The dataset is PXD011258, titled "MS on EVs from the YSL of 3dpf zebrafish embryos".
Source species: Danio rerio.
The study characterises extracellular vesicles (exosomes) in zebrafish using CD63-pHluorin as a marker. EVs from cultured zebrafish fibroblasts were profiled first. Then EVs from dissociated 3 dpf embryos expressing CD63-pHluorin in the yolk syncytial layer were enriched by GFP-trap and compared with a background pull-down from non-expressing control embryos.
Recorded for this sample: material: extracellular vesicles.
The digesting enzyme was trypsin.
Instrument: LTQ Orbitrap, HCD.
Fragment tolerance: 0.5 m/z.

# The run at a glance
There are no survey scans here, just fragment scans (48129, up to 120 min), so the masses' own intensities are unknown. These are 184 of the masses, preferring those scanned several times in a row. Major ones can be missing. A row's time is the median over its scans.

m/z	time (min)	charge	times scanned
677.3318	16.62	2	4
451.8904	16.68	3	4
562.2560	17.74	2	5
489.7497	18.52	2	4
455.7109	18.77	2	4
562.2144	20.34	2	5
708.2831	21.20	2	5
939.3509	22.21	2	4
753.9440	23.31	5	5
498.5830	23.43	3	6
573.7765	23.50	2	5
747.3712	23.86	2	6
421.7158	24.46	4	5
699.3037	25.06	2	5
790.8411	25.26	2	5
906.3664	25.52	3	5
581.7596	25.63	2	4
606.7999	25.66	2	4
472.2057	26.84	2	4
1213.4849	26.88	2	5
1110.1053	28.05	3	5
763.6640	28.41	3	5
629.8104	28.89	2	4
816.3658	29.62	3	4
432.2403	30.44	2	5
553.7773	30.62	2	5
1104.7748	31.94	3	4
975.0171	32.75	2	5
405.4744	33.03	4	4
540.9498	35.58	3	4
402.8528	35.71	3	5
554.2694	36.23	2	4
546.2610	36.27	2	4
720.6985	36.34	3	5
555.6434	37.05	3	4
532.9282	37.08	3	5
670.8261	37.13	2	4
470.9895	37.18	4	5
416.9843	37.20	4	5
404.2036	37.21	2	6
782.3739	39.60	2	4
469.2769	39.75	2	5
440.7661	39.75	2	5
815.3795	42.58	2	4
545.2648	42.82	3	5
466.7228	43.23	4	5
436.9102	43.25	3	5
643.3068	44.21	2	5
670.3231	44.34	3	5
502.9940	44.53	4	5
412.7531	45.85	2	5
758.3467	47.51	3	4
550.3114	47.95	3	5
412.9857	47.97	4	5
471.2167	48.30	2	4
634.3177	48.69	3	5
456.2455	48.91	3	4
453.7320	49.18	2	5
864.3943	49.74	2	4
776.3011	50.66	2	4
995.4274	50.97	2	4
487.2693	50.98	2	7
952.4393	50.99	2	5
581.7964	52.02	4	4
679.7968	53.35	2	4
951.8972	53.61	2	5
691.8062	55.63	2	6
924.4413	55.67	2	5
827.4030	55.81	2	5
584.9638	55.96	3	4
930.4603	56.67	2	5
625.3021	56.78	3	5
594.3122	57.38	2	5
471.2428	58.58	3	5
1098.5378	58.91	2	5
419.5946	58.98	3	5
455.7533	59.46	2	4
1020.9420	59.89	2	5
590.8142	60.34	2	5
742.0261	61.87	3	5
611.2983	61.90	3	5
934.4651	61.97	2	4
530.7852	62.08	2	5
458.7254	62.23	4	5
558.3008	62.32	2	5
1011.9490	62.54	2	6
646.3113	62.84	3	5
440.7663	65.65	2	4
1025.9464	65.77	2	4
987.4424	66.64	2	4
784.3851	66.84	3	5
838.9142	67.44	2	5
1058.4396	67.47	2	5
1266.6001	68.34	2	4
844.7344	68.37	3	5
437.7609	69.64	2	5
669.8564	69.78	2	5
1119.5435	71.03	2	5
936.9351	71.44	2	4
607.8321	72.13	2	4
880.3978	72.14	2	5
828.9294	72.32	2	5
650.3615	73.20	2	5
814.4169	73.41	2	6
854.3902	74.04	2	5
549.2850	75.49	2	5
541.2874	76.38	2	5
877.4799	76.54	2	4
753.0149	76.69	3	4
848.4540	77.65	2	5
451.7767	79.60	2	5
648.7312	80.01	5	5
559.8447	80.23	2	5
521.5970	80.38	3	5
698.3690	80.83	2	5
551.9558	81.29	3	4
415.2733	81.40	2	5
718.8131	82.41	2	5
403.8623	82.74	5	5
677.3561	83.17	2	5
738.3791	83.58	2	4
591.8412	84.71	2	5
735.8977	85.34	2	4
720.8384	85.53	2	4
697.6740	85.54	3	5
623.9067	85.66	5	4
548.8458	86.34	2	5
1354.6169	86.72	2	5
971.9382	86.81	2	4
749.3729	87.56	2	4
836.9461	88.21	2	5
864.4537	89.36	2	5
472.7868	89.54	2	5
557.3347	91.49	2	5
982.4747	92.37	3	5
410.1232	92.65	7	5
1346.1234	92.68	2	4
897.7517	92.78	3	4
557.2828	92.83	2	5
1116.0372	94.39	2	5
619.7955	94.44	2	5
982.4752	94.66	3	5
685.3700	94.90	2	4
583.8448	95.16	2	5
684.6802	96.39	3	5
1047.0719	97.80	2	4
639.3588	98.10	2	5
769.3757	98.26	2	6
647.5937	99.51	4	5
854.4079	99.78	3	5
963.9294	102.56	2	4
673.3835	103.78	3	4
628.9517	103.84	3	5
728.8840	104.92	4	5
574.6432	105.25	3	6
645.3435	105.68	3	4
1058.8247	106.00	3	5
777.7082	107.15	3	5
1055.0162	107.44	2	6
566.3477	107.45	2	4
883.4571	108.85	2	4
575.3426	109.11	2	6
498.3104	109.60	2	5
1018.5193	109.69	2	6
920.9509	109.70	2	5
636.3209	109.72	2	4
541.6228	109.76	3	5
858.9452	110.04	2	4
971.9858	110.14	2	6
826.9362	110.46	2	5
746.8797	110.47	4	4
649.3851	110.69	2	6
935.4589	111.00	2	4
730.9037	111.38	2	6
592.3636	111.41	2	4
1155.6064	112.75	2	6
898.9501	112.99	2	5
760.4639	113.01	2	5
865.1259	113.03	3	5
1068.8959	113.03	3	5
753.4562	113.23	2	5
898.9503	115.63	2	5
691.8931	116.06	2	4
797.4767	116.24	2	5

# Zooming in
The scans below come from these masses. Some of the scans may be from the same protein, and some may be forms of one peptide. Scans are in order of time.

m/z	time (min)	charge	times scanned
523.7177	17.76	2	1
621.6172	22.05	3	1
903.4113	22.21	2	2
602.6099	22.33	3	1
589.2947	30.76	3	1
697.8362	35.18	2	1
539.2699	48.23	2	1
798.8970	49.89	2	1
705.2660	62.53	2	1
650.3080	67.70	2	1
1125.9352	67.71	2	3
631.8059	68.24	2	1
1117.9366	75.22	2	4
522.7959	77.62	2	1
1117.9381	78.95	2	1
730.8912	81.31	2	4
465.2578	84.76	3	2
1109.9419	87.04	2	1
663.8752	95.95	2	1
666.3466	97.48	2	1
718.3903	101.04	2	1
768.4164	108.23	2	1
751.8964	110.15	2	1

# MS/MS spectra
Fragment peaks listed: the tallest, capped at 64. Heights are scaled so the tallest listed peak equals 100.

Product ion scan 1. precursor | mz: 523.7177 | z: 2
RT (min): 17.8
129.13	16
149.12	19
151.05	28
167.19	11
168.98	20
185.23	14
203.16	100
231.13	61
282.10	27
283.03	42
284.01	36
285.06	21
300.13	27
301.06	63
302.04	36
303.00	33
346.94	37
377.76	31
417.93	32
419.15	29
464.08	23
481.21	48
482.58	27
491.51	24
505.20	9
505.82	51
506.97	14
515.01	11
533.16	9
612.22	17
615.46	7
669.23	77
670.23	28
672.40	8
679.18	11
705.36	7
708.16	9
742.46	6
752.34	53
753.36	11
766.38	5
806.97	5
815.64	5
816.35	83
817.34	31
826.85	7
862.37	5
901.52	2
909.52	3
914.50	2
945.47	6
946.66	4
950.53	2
Interpretation: TEM(+15.99)GMGNYK
Match probability: 98%
From: Crystallin, beta B1,-like 2 (crybb1l2, A7E2K5)
Fragment annotation: 129.13 (y1-18), 203.16 (a2), 231.13 (b2), 481.21 (y4), 515.01 (parent-18^2), 612.22 (y5), 669.23 (y6), 670.23 (y6+i), 816.35 (y7), 817.34 (y7+i), 945.47 (y8), 946.66 (y8+i)

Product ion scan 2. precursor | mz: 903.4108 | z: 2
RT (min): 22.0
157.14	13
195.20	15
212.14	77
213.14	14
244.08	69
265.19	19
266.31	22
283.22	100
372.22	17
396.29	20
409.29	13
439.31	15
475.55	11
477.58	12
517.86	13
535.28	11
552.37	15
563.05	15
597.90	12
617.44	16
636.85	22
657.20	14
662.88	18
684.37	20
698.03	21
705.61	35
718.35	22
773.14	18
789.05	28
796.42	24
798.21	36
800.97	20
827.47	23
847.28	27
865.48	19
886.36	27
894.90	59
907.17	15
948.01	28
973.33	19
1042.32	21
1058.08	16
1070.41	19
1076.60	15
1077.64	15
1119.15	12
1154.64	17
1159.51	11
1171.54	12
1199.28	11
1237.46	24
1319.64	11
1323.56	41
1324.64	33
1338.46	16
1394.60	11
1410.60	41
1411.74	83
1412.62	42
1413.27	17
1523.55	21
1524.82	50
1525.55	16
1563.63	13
Interpretation: NPALSSC(+57.02)EATGC(+57.02)GEKPK
Match probability: 99%
From: Sarcalumenin (srl, A0AUR2)
Fragment annotation: 195.20 (b2-17), 212.14 (b2), 244.08 (y2), 265.19 (b3-18), 283.22 (b3), 372.22 (y3), 396.29 (b4), 552.37 (b6-18), 705.61 (y13^2), 718.35 (y6), 789.05 (y15-18^2), 798.21 (y15^2), 1070.41 (b11-18), 1076.60 (y10), 1323.56 (y12), 1324.64 (y12+i), 1410.60 (y13), 1523.55 (y14)

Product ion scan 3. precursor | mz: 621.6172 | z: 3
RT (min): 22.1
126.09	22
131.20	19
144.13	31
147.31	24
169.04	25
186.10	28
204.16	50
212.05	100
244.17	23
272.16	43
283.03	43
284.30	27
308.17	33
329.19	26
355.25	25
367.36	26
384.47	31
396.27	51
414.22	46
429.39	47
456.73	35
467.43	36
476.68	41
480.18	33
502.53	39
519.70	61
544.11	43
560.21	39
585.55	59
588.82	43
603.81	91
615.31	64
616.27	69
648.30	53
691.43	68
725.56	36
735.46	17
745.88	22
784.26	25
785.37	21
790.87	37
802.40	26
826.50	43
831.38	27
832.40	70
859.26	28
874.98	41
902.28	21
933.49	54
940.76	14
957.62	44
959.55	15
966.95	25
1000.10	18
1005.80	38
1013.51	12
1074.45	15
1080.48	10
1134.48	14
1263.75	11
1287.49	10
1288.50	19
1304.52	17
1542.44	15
Compared with scan 2, the neutral mass is about 57.02 Da heavier. The peaks in common include scan 2's b2, b3, b4 and y2. Moved by the same mass, divided by the ion's charge: that scan's y3 to 429.39, y15^2 to 826.50.
Interpretation: NPALSSC(+57.02)EATGC(+57.02)GEK(+57.02)PK
Match probability: 60%
Could also be: NPALSSC(+57.02)EATGC(+57.02)GE(+57.02)KPK (5%); NPALSSC(+57.02)EATGC(+57.02)GEKPK(+57.02) (5%)
The doubt is over which residue is modified.
From: Sarcalumenin (srl, A0AUR2), if the peptide is right
Fragment annotation for the first candidate: 147.31 (y1), 212.05 (b2), 244.17 (y2), 283.03 (b3), 308.17 (y5^2), 396.27 (b4), 429.39 (y3), 456.73 (b9-18^2), 467.43 (y8^2), 502.53 (y9^2), 615.31 (y5), 790.87 (y14^2), 826.50 (y15^2), 831.38 (a8), 832.40 (y7), 859.26 (b8 or b16^2), 874.98 (y16^2), 933.49 (y8), 1013.51 (b10-18), 1287.49 (b13-18), 1288.50 (b13-17)

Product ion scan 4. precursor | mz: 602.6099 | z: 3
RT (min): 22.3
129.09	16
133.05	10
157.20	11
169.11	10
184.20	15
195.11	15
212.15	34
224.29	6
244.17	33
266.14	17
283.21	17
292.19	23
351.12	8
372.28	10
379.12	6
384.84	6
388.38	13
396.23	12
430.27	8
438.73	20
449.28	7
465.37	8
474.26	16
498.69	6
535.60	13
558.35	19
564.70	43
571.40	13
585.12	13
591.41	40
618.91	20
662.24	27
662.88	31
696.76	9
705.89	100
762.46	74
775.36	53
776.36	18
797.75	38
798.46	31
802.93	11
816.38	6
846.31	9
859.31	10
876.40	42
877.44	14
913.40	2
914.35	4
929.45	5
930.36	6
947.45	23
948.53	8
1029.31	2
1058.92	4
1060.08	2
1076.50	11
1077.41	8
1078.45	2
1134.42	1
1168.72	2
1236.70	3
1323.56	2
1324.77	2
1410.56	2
Same neutral mass as scan 2, in a different charge state and at about the same time. Shared peaks include scan 2's b4, y2, y3, y10, y12, y13, y13^2 and y15^2.
Interpretation: NPALSSC(+57.02)EATGC(+57.02)GEKPK
Match probability: 99%
From: Sarcalumenin (srl, A0AUR2)
Fragment annotation: 129.09 (y1-18), 184.20 (a2), 195.11 (b2-17), 212.15 (b2), 244.17 (y2), 266.14 (b3-17), 283.21 (b3), 372.28 (y3), 388.38 (y7^2), 396.23 (b4), 438.73 (y8^2), 474.26 (y9^2), 558.35 (y5), 564.70 (y16^3), 618.91 (y11^2), 662.24 (y12^2), 696.76 (y13-18^2), 705.89 (y13^2), 762.46 (y14^2), 775.36 (y7), 776.36 (y7+i), 797.75 (y15^2), 846.31 (y16^2), 859.31 (b8), 876.40 (y8), 877.44 (y8+i), 913.40 (b9-17), 929.45 (y9-18), 930.36 (b9), 947.45 (y9), 948.53 (y9+i), 1076.50 (y10), 1077.41 (y10+i), 1236.70 (y11), 1323.56 (y12), 1410.56 (y13)

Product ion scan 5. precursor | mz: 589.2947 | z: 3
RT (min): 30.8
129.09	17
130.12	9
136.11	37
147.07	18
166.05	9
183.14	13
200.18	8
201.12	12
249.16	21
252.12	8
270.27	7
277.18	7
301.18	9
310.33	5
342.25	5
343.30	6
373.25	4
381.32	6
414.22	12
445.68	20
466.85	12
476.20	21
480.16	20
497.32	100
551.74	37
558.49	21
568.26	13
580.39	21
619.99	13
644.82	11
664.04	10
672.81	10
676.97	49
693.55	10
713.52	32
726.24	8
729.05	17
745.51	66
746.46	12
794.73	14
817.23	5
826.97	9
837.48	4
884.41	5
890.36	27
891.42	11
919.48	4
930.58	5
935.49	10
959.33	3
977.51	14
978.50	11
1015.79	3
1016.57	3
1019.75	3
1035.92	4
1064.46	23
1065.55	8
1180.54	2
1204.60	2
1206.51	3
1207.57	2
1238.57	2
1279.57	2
Interpretation: IYHNSIRPM(+15.99)EQAYK
Match probability: 98%
From: Sarcalumenin (srl, A0AUR2)
Fragment annotation: 129.09 (y1-18), 136.11 (immonium Y), 147.07 (y1), 249.16 (a2), 277.18 (b2), 310.33 (y2), 381.32 (y3), 414.22 (b3), 497.32 (y12^3), 551.74 (y13^3), 619.99 (y10^2), 676.97 (y11^2), 693.55 (b11^2), 729.05 (b12^2), 745.51 (y12^2), 826.97 (y13^2), 884.41 (b7), 1238.57 (y10)

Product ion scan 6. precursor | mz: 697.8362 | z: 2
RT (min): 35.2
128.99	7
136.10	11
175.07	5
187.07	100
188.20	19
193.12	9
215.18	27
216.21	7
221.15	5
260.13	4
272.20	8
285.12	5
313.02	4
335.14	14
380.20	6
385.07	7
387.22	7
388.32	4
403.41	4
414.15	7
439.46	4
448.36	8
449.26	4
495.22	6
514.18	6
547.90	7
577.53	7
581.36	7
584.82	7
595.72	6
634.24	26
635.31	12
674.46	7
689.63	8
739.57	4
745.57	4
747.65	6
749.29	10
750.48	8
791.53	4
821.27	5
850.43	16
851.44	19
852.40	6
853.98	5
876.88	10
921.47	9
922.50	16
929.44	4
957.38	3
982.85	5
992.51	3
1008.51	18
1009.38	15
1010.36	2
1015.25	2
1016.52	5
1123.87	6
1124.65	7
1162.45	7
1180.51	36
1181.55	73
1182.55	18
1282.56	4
Interpretation: TLGDSATDGEITSK
Match probability: 99%
From: Sarcalumenin (srl, A0AUR2)
Fragment annotation: 187.07 (a2), 215.18 (b2), 272.20 (b3), 335.14 (y3), 387.22 (b4), 448.36 (y4), 634.24 (y6), 635.31 (y6+i), 689.63 (parent-17^2), 749.29 (y7), 850.43 (y8), 921.47 (y9), 929.44 (b10-18), 1008.51 (y10), 1162.45 (y12-18), 1180.51 (y12)

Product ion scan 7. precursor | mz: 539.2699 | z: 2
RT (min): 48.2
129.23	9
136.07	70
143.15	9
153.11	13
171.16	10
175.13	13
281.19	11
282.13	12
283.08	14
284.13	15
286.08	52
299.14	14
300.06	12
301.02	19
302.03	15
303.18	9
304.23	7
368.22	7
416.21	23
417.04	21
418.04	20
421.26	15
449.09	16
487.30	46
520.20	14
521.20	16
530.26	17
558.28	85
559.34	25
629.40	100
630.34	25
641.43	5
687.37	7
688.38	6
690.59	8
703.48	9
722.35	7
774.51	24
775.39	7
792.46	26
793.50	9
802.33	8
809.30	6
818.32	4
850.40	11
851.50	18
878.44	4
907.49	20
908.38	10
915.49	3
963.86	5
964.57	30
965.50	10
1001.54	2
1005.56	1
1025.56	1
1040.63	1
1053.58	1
Interpretation: (+42.01)-AGDYAAALQR
Match probability: 90%
From: Sarcalumenin (srl, A0AUR2)
Fragment annotation: 136.07 (immonium Y), 143.15 (a2), 153.11 (b2-18), 171.16 (b2), 175.13 (y1), 286.08 (b3), 303.18 (y2), 416.21 (y3), 421.26 (a4), 449.09 (b4), 487.30 (y4), 520.20 (b5), 530.26 (parent-18^2), 558.28 (y5), 559.34 (y5+i), 629.40 (y6), 630.34 (y6+i), 792.46 (y7), 793.50 (y7+i), 907.49 (y8), 908.38 (y8+i), 964.57 (y9), 965.50 (y9+i)

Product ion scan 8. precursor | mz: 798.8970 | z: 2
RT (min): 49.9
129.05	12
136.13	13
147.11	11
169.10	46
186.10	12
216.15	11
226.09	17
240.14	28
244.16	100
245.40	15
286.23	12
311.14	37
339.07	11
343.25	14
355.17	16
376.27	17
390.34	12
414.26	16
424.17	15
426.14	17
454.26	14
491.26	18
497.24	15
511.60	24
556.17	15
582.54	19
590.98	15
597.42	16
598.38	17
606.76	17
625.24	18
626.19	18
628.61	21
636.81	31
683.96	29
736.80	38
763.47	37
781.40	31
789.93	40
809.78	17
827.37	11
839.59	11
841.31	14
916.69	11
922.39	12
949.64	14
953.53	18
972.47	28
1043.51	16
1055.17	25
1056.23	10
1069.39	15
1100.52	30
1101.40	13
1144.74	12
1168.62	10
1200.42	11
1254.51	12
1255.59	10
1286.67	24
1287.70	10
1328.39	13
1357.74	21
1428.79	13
Interpretation: APAAGEGASEVENAVPK
Match probability: 99%
From: Solute carrier family 38 member 10 isoform X2 (slc38a10, A0A8M6Z226)
Fragment annotation: 129.05 (y1-18), 147.11 (y1), 169.10 (b2), 226.09 (y2-18), 240.14 (b3), 244.16 (y2), 311.14 (b4), 343.25 (y3), 414.26 (y4), 497.24 (b6), 625.24 (b8), 763.47 (y16^2), 789.93 (parent-18^2), 841.31 (b10), 922.39 (b11-18), 972.47 (y9), 1043.51 (y10), 1069.39 (b12), 1100.52 (y11), 1101.40 (y11+i), 1254.51 (b14), 1255.59 (b14+i), 1286.67 (y13), 1287.70 (y13+i), 1357.74 (y14), 1428.79 (y15)

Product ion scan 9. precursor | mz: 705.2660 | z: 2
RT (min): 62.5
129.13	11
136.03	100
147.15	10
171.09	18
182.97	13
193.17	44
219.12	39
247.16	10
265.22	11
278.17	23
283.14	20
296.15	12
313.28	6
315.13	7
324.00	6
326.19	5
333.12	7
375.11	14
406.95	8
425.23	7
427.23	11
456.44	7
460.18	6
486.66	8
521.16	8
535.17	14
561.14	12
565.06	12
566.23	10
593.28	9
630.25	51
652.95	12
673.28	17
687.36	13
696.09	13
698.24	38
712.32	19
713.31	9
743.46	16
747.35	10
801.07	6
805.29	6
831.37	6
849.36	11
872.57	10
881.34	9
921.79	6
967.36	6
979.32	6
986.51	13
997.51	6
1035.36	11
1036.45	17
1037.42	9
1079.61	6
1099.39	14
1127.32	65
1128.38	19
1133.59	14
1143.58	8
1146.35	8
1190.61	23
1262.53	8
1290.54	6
Interpretation: DMQWHPDGC(+57.02)YT
Match probability: 99%
From: Crystallin, beta B1,-like 2 (crybb1l2, A7E2K5)
Fragment annotation: 136.03 (immonium Y), 219.12 (a2), 247.16 (b2), 283.14 (y2), 375.11 (b3), 561.14 (b4), 696.09 (parent-18^2), 698.24 (b5), 712.32 (y6), 713.31 (y6+i), 831.37 (y7-18), 849.36 (y7), 967.36 (b8), 1035.36 (y8), 1099.39 (a9), 1127.32 (b9), 1128.38 (b9+i), 1290.54 (b10)

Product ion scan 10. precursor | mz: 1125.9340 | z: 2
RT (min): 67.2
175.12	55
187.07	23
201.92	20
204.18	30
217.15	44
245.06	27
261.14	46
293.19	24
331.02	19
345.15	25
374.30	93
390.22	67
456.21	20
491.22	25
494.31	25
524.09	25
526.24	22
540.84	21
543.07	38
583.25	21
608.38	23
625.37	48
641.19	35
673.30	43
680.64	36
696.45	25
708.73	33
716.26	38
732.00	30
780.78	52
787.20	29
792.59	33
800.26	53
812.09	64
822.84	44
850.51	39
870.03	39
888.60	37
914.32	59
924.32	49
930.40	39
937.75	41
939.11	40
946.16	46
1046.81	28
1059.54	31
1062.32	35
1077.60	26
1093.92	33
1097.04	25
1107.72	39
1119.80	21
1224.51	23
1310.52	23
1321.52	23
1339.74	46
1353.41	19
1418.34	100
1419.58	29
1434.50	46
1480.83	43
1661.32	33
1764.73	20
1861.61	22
Interpretation: MIEISNEC(+57.02)M(+15.99)NVC(+57.02)EMGM(+15.99)DR
Match probability: 35%
Could also be: M(+15.99)IEISNEC(+57.02)MNVC(+57.02)EMGM(+15.99)DR (25%); MIEISNEC(+57.02)MNVC(+57.02)EM(+15.99)GM(+15.99)DR (20%)
The doubt is over which residue is modified.
From: Crystallin, beta B1,-like 2 (crybb1l2, A7E2K5)
Fragment annotation for the first candidate: 175.12 (y1), 217.15 (a2), 245.06 (b2), 374.30 (b3), 494.31 (y4), 625.37 (y5), 800.26 (b7-17), 914.32 (y7), 1434.50 (y11), 1764.73 (y14)

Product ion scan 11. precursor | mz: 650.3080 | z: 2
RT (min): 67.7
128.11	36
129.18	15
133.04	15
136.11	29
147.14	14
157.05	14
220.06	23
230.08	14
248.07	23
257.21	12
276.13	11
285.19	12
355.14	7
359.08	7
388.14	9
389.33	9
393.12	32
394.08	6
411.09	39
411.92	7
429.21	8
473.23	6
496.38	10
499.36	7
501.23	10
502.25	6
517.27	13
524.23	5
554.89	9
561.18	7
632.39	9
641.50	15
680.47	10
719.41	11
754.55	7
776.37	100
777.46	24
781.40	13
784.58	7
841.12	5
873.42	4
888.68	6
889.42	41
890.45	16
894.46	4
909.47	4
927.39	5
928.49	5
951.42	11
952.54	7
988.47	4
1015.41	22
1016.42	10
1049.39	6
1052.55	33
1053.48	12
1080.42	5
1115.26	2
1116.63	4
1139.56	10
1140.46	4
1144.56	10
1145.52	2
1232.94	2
Interpretation: C(+57.02)SYIGGC(+57.02)LLEK
Match probability: 99%
From: Sarcalumenin (srl, A0AUR2)
Fragment annotation: 133.04 (a1), 136.11 (immonium Y), 147.14 (y1), 220.06 (a2), 230.08 (b2-18), 248.07 (b2), 276.13 (y2), 389.33 (y3), 393.12 (b3-18), 411.09 (b3), 411.92 (b3+i), 524.23 (b4), 641.50 (parent-18^2), 719.41 (y6), 776.37 (y7), 777.46 (y7+i), 889.42 (y8), 890.45 (y8+i), 1052.55 (y9), 1053.48 (y9+i), 1139.56 (y10), 1140.46 (y10+i)

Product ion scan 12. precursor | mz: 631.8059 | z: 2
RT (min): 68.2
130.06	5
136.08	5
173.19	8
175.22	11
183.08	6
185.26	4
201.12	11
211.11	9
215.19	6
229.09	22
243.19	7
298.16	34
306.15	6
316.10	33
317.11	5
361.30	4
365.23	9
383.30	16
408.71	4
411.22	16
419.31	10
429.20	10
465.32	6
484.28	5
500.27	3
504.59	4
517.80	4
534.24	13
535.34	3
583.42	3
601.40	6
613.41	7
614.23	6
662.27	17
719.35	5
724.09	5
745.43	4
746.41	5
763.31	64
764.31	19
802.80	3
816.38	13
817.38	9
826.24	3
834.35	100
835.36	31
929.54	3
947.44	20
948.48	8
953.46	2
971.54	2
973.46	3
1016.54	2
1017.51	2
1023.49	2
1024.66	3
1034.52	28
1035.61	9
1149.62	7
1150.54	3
Interpretation: (+42.01)-ADSLATQDLMR
Match probability: 85%
From: Sarcalumenin (srl, A0AUR2)
Fragment annotation: 175.22 (y1), 201.12 (a2), 211.11 (b2-18), 229.09 (b2), 298.16 (b3-18), 306.15 (y2), 316.10 (b3), 411.22 (b4-18), 419.31 (y3), 429.20 (b4), 500.27 (b5), 517.80 (y9^2), 534.24 (y4), 535.34 (y4+i), 601.40 (b6), 662.27 (y5), 745.43 (y6-18), 746.41 (y6-17), 763.31 (y6), 764.31 (y6+i), 816.38 (y7-18 or a8), 826.24 (b8-18), 834.35 (y7), 835.36 (y7+i), 947.44 (y8), 948.48 (y8+i), 1016.54 (y9-18), 1017.51 (y9-17), 1034.52 (y9), 1035.61 (y9+i), 1149.62 (y10), 1150.54 (y10+i)

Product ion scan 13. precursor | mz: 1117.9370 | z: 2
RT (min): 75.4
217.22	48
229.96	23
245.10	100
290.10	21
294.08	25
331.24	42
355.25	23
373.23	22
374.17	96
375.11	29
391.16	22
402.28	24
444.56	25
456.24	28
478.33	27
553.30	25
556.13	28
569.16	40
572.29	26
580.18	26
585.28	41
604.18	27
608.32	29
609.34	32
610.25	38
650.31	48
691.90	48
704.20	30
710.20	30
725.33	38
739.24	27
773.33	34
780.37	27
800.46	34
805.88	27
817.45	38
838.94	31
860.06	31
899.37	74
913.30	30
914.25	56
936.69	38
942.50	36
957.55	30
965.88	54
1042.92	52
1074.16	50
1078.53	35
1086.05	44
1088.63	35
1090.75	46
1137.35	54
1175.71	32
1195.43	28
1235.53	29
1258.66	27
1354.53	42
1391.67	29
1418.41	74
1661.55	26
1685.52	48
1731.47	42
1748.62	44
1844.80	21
Interpretation: MIEISNEC(+57.02)MNVC(+57.02)EM(+15.99)GMDR
Match probability: 90%
Could also be: MIEISNEC(+57.02)MNVC(+57.02)EMGM(+15.99)DR (5%)
The doubt is over which residue is modified.
From: Crystallin, beta B1,-like 2 (crybb1l2, A7E2K5)
Fragment annotation for the first candidate: 217.22 (a2), 245.10 (b2), 290.10 (y2), 374.17 (b3), 375.11 (b3+i), 478.33 (y4), 556.13 (b5-18), 710.20 (y11^2), 817.45 (b7), 914.25 (y7), 1418.41 (y11), 1661.55 (y13), 1748.62 (y14)

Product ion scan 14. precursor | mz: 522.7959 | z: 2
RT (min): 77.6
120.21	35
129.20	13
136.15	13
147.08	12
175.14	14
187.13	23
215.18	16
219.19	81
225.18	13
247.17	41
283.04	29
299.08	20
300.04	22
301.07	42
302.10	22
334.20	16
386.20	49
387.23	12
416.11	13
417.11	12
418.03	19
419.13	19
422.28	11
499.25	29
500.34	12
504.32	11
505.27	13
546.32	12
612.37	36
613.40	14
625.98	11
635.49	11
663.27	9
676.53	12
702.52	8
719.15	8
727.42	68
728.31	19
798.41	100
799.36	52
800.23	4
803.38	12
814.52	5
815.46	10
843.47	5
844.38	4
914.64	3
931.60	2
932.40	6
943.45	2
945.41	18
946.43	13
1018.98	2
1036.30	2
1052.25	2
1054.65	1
Interpretation: VFADLIPNR
Match probability: 99%
From: Broad substrate specificity ATP-binding cassette transporter ABCG2c isoform X1 (abcg2c, A0A8M2B3F2)
Fragment annotation: 120.21 (immonium F), 175.14 (y1), 219.19 (a2), 247.17 (b2), 386.20 (y3), 387.23 (y3+i), 499.25 (y4), 500.34 (y4+i), 546.32 (b5), 612.37 (y5), 613.40 (y5+i), 727.42 (y6), 728.31 (y6+i), 798.41 (y7), 799.36 (y7+i), 945.41 (y8), 946.43 (y8+i)

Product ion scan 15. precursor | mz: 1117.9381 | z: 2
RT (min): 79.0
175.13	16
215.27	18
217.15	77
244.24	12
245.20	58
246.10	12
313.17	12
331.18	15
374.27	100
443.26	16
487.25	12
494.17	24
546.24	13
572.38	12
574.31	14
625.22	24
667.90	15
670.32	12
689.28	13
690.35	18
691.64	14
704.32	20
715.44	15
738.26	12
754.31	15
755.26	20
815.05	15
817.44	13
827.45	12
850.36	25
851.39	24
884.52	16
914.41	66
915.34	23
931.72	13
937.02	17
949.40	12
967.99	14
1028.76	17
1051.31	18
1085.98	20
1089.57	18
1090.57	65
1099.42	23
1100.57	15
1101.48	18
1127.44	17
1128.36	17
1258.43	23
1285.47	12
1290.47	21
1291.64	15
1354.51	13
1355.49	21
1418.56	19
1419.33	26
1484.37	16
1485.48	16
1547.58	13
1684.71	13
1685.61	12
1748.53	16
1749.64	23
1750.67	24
The same precursor as scan 13, but 4 min later. A modification may sit on another residue here, which would move the fragments between the two sites. The peaks in common include that scan's b2, b3, b7, y7, y11 and y14.
Interpretation: MIEISNEC(+57.02)MNVC(+57.02)EMGM(+15.99)DR
Match probability: 95%
Could also be: MIEISNEC(+57.02)MNVC(+57.02)EM(+15.99)GMDR (5%)
The doubt is over which residue is modified.
From: Crystallin, beta B1,-like 2 (crybb1l2, A7E2K5)
Fragment annotation for the first candidate: 175.13 (y1), 217.15 (a2), 245.20 (b2), 374.27 (b3), 487.25 (b4), 494.17 (y4), 574.31 (b5), 625.22 (y5), 670.32 (b6-18), 754.31 (y6), 817.44 (b7), 914.41 (y7), 915.34 (y7+i), 949.40 (a8), 1090.57 (b9-18), 1127.44 (y9), 1258.43 (y10), 1418.56 (y11), 1547.58 (y12), 1748.53 (y14)

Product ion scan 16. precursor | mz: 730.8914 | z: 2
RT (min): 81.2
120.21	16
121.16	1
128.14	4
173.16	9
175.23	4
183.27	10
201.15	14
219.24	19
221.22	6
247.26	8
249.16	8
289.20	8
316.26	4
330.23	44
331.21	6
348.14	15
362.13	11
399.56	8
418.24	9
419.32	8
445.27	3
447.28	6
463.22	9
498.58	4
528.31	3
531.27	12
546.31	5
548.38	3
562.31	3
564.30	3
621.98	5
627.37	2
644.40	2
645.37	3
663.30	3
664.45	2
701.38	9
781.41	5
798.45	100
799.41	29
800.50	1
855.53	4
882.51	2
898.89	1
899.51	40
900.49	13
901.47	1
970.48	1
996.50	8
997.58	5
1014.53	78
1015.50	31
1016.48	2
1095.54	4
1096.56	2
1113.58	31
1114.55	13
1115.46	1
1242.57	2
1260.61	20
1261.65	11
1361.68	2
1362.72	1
Interpretation: VTFVDTPGIIENR
Match probability: 99%
From: Sarcalumenin (srl, A0AUR2)
Fragment annotation: 120.21 (immonium F), 173.16 (a2), 175.23 (y1), 201.15 (b2), 289.20 (y2), 330.23 (b3-18), 348.14 (b3), 418.24 (y3), 447.28 (b4), 531.27 (y4), 548.38 (y10-18^2), 562.31 (b5), 621.98 (y11-18^2), 627.37 (y5-17), 644.40 (y5), 645.37 (b6-18), 663.30 (b6), 664.45 (b6+i), 701.38 (y6), 781.41 (y7-17), 798.45 (y7), 882.51 (y8-17), 899.51 (y8), 900.49 (y8+i), 996.50 (y9-18), 1014.53 (y9), 1015.50 (y9+i), 1095.54 (y10-18), 1113.58 (y10), 1114.55 (y10+i), 1242.57 (y11-18), 1260.61 (y11), 1261.65 (y11+i), 1361.68 (y12), 1362.72 (y12+i)

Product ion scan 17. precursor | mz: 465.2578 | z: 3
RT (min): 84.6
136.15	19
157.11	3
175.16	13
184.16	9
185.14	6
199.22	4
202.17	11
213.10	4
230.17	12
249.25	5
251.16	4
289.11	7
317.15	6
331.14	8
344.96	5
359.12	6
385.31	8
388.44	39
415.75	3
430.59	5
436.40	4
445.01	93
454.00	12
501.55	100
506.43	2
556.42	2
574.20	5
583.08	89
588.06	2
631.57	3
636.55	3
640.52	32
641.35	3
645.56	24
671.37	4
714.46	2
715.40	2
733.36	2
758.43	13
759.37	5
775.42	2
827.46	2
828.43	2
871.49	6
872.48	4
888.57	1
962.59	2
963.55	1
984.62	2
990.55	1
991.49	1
Interpretation: NDYLLSFRPIR
Match probability: 99%
From: Crystallin, beta B1,-like 2 (crybb1l2, A7E2K5)
Fragment annotation: 136.15 (immonium Y), 157.11 (y1-18), 175.16 (y1), 202.17 (a2), 213.10 (b2-17), 230.17 (b2), 385.31 (y3), 388.44 (y6^2), 445.01 (y7^2), 501.55 (y8^2), 583.08 (y9^2), 631.57 (y10-18^2), 640.52 (y10^2), 758.43 (y6-17), 759.37 (y6-17+i), 775.42 (y6), 888.57 (y7)

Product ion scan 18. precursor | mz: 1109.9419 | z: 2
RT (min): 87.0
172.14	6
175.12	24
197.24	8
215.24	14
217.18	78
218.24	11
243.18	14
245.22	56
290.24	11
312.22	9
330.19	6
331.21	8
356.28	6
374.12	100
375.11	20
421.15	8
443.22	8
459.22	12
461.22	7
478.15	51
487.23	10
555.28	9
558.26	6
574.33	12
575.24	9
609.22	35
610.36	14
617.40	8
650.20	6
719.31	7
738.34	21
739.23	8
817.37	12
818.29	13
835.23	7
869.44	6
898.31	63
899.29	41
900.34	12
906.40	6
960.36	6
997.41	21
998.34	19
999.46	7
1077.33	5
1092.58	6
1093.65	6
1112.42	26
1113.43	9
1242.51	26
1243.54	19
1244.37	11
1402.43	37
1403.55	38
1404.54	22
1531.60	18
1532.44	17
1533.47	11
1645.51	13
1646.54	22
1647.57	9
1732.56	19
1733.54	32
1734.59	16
Compared with scan 13, the neutral mass is about 15.99 Da lighter. The peaks in common include that scan's b2, b3, b7, y2 and y4. Shifted by that mass: that scan's y7 to 898.31, y11 to 1402.43, y13 to 1645.51, y14 to 1732.56.
Interpretation: MIEISNEC(+57.02)MNVC(+57.02)EMGMDR
Match probability: 99%
From: Crystallin, beta B1,-like 2 (crybb1l2, A7E2K5)
Fragment annotation: 175.12 (y1), 217.18 (a2), 245.22 (b2), 290.24 (y2), 356.28 (b3-18), 374.12 (b3), 375.11 (b3+i), 421.15 (y3), 459.22 (a4), 461.22 (y4-17), 478.15 (y4), 487.23 (b4), 574.33 (b5), 609.22 (y5), 610.36 (y5+i), 738.34 (y6), 739.23 (y6+i), 817.37 (b7), 898.31 (y7), 899.29 (y7+i), 960.36 (b8-17), 997.41 (y8), 1242.51 (y10), 1243.54 (y10+i), 1402.43 (y11), 1403.55 (y11+i), 1531.60 (y12), 1532.44 (y12+i), 1645.51 (y13), 1732.56 (y14)

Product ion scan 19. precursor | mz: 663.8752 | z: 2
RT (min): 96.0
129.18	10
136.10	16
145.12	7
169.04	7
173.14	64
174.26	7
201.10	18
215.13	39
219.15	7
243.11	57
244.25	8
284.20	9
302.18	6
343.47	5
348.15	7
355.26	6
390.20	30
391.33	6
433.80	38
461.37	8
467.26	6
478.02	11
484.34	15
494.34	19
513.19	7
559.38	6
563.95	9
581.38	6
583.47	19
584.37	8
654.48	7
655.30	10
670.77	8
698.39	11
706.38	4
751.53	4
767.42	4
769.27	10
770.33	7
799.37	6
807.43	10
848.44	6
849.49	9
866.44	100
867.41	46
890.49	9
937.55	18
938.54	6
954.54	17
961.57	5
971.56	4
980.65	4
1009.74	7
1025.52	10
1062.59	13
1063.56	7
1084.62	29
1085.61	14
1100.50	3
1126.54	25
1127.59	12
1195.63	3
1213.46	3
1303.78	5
Interpretation: IEFAPADVPLVR
Match probability: 99%
From: Acyltransferase (mogat2, F1R0E7)
Fragment annotation: 215.13 (a2), 243.11 (b2), 390.20 (b3), 391.33 (b3+i), 433.80 (y8^2), 461.37 (b4), 467.26 (y4-17), 484.34 (y4), 583.47 (y5), 584.37 (y5+i), 698.39 (y6), 751.53 (y7-18), 848.44 (y8-18), 849.49 (y8-17), 866.44 (y8), 867.41 (y8+i), 937.55 (y9), 938.54 (y9+i), 1025.52 (a10), 1084.62 (y10), 1085.61 (y10+i), 1195.63 (y11-18)

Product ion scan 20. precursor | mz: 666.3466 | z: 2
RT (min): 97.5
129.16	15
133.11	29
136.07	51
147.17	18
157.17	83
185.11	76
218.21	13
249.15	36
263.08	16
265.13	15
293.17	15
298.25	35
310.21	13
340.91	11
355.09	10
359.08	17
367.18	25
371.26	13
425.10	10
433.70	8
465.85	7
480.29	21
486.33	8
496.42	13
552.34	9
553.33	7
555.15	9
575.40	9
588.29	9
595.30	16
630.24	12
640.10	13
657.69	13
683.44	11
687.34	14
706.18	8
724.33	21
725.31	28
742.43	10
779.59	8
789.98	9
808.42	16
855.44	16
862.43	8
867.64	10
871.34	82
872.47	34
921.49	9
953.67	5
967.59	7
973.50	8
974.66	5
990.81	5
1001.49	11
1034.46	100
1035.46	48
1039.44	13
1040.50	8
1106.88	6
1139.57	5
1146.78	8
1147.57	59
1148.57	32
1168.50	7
Interpretation: AIIYFEDLGYK
Match probability: 99%
From: Broad substrate specificity ATP-binding cassette transporter ABCG2c isoform X1 (abcg2c, A0A8M2B3F2)
Fragment annotation: 129.16 (y1-18), 136.07 (immonium Y), 147.17 (y1), 157.17 (a2), 185.11 (b2), 293.17 (y2-17), 298.25 (b3 or y5^2), 310.21 (y2), 367.18 (y3), 480.29 (y4), 595.30 (y5), 724.33 (y6), 871.34 (y7), 872.47 (y7+i), 1034.46 (y8), 1035.46 (y8+i), 1147.57 (y9), 1148.57 (y9+i), 1168.50 (b10-17)

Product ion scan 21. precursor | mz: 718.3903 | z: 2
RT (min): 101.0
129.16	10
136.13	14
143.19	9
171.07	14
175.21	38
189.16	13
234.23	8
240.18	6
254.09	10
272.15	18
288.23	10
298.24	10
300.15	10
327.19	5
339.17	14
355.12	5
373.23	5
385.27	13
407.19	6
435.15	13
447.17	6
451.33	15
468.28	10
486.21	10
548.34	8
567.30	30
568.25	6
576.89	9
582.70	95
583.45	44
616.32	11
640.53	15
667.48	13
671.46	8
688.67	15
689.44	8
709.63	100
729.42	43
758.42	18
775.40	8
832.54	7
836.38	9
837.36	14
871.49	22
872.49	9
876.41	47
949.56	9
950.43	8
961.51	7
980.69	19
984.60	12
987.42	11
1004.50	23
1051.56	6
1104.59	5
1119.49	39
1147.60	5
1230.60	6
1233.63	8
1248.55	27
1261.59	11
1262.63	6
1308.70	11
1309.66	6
Relative to scan 17, this peptide measures about 42.01 Da heavier. The peaks in common include scan 17's y1, y3, y6, y9^2 and y10^2. Shifted by that mass: that scan's b2 to 272.15.
Interpretation: (+42.01)-NDYLLSFRPIR
Match probability: 85%
From: Crystallin, beta B1,-like 2 (crybb1l2, A7E2K5)
Fragment annotation: 129.16 (a1), 136.13 (immonium Y), 175.21 (y1), 254.09 (b2-18), 272.15 (b2), 288.23 (y2), 385.27 (y3), 407.19 (a3), 435.15 (b3), 548.34 (b4), 582.70 (y9^2), 640.53 (y10^2), 671.46 (y5-17), 709.63 (parent-18^2), 775.40 (y6), 1051.56 (b8), 1147.60 (y9-17), 1261.59 (b10), 1262.63 (b10+i)

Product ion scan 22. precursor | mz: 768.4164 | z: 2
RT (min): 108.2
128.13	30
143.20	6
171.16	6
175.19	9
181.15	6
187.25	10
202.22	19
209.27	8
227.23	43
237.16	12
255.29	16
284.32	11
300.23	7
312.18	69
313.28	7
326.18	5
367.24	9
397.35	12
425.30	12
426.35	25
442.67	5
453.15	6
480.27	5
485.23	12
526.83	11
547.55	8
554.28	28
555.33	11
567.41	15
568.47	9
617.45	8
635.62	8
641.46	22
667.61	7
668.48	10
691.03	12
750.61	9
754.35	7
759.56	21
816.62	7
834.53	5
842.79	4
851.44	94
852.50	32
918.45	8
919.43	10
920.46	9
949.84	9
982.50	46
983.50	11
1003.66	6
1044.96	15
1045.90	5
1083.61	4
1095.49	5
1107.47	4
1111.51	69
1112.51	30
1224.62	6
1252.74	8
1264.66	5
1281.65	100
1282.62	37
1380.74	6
Interpretation: (+42.01)-LVGIEMPHSLLER
Match probability: 75%
From: Sarcalumenin (srl, A0AUR2), if the peptide is right
Fragment annotation: 128.13 (a1), 175.19 (y1), 227.23 (a2), 237.16 (b2-18), 255.29 (b2), 284.32 (a3), 312.18 (b3), 397.35 (a4), 425.30 (b4), 426.35 (y7^2), 554.28 (b5), 555.33 (b5+i), 617.45 (y5), 641.46 (y11^2), 691.03 (y12^2), 759.56 (parent-18^2), 834.53 (y7-17), 851.44 (y7), 852.50 (y7+i), 919.43 (b8), 982.50 (y8), 983.50 (y8+i), 1111.51 (y9), 1112.51 (y9+i), 1224.62 (y10), 1264.66 (y11-17), 1281.65 (y11), 1282.62 (y11+i), 1380.74 (y12)

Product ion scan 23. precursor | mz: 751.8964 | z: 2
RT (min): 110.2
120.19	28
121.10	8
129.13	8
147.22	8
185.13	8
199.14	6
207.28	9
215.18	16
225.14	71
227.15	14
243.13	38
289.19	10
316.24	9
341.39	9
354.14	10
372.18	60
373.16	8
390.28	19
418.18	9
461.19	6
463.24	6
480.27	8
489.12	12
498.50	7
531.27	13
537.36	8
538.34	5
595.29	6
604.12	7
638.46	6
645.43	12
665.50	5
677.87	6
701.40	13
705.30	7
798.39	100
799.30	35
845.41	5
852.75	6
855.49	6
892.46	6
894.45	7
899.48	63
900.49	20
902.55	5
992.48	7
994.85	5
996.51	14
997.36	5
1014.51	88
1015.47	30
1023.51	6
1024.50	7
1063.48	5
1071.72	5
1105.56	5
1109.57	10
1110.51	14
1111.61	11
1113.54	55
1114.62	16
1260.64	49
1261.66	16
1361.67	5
Against scan 16, this peptide measures about 42.01 Da heavier. Shared peaks include scan 16's y4, y6, y7, y8, y9, y10, y11 and y12. Moved by the same mass: that scan's b2 to 243.13, b3 to 390.28, b4 to 489.12, b6 to 705.30.
Interpretation: (+42.01)-VTFVDTPGIIENR
Match probability: 85%
From: Sarcalumenin (srl, A0AUR2)
Fragment annotation: 120.19 (immonium F), 215.18 (a2), 225.14 (b2-18), 243.13 (b2), 289.19 (y2), 372.18 (b3-18), 373.16 (b3-18+i), 390.28 (b3), 418.18 (y3), 461.19 (a4), 489.12 (b4), 531.27 (y4), 701.40 (y6), 705.30 (b6), 798.39 (y7), 799.30 (y7+i), 899.48 (y8), 900.49 (y8+i), 996.51 (y9-18), 997.36 (y9-18+i), 1014.51 (y9), 1015.47 (y9+i), 1113.54 (y10), 1114.62 (y10+i), 1260.64 (y11), 1261.66 (y11+i), 1361.67 (y12)

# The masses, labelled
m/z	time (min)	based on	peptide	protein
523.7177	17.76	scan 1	TEM(+15.99)GMGNYK	crybb1l2
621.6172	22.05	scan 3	NPALSSC(+57.02)EATGC(+57.02)GEK(+57.02)PK (uncertain)	srl, if the peptide is right
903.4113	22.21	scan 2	NPALSSC(+57.02)EATGC(+57.02)GEKPK	srl
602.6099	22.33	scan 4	NPALSSC(+57.02)EATGC(+57.02)GEKPK	srl
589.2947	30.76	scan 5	IYHNSIRPM(+15.99)EQAYK	srl
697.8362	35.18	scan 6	TLGDSATDGEITSK	srl
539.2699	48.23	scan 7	(+42.01)-AGDYAAALQR	srl
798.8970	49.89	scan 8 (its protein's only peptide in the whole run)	APAAGEGASEVENAVPK	slc38a10 (rests on one peptide)
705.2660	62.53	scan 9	DMQWHPDGC(+57.02)YT	crybb1l2
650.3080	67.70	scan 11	C(+57.02)SYIGGC(+57.02)LLEK	srl
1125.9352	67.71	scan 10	MIEISNEC(+57.02)M(+15.99)NVC(+57.02)EMGM(+15.99)DR (site uncertain)	crybb1l2
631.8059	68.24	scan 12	(+42.01)-ADSLATQDLMR	srl
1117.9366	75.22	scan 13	MIEISNEC(+57.02)MNVC(+57.02)EM(+15.99)GMDR (site uncertain)	crybb1l2
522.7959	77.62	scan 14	VFADLIPNR	abcg2c
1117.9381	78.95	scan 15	MIEISNEC(+57.02)MNVC(+57.02)EMGM(+15.99)DR (site uncertain)	crybb1l2
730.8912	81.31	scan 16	VTFVDTPGIIENR	srl
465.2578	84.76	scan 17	NDYLLSFRPIR	crybb1l2
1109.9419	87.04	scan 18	MIEISNEC(+57.02)MNVC(+57.02)EMGMDR	crybb1l2
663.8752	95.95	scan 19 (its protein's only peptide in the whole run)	IEFAPADVPLVR	mogat2 (rests on one peptide)
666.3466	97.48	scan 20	AIIYFEDLGYK	abcg2c
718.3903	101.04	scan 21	(+42.01)-NDYLLSFRPIR	crybb1l2
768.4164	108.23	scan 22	(+42.01)-LVGIEMPHSLLER (uncertain)	srl, if the peptide is right
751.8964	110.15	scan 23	(+42.01)-VTFVDTPGIIENR	srl

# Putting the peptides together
- Scans 1, 9, 10, 13, 15, 17, 18 and 21: 4 peptides of Crystallin, beta B1,-like 2 (crybb1l2, A7E2K5). These scans cover residues 25-33, 46-63, 106-116 and 207-217 of its 221 residues.
- Scans 2, 4, 5, 6, 7, 11, 12, 16 and 23: 7 peptides of Sarcalumenin (srl, A0AUR2). These scans cover residues 47-56, 60-73, 89-102, 195-207, 266-276, 429-439 and 460-476 of its 482 residues. Scans 3 and 22 may belong here too.
- Scans 14 and 20: 2 peptides of Broad substrate specificity ATP-binding cassette transporter ABCG2c isoform X1 (abcg2c, A0A8M2B3F2). These scans cover residues 272-282 and 469-477 of its 640 residues.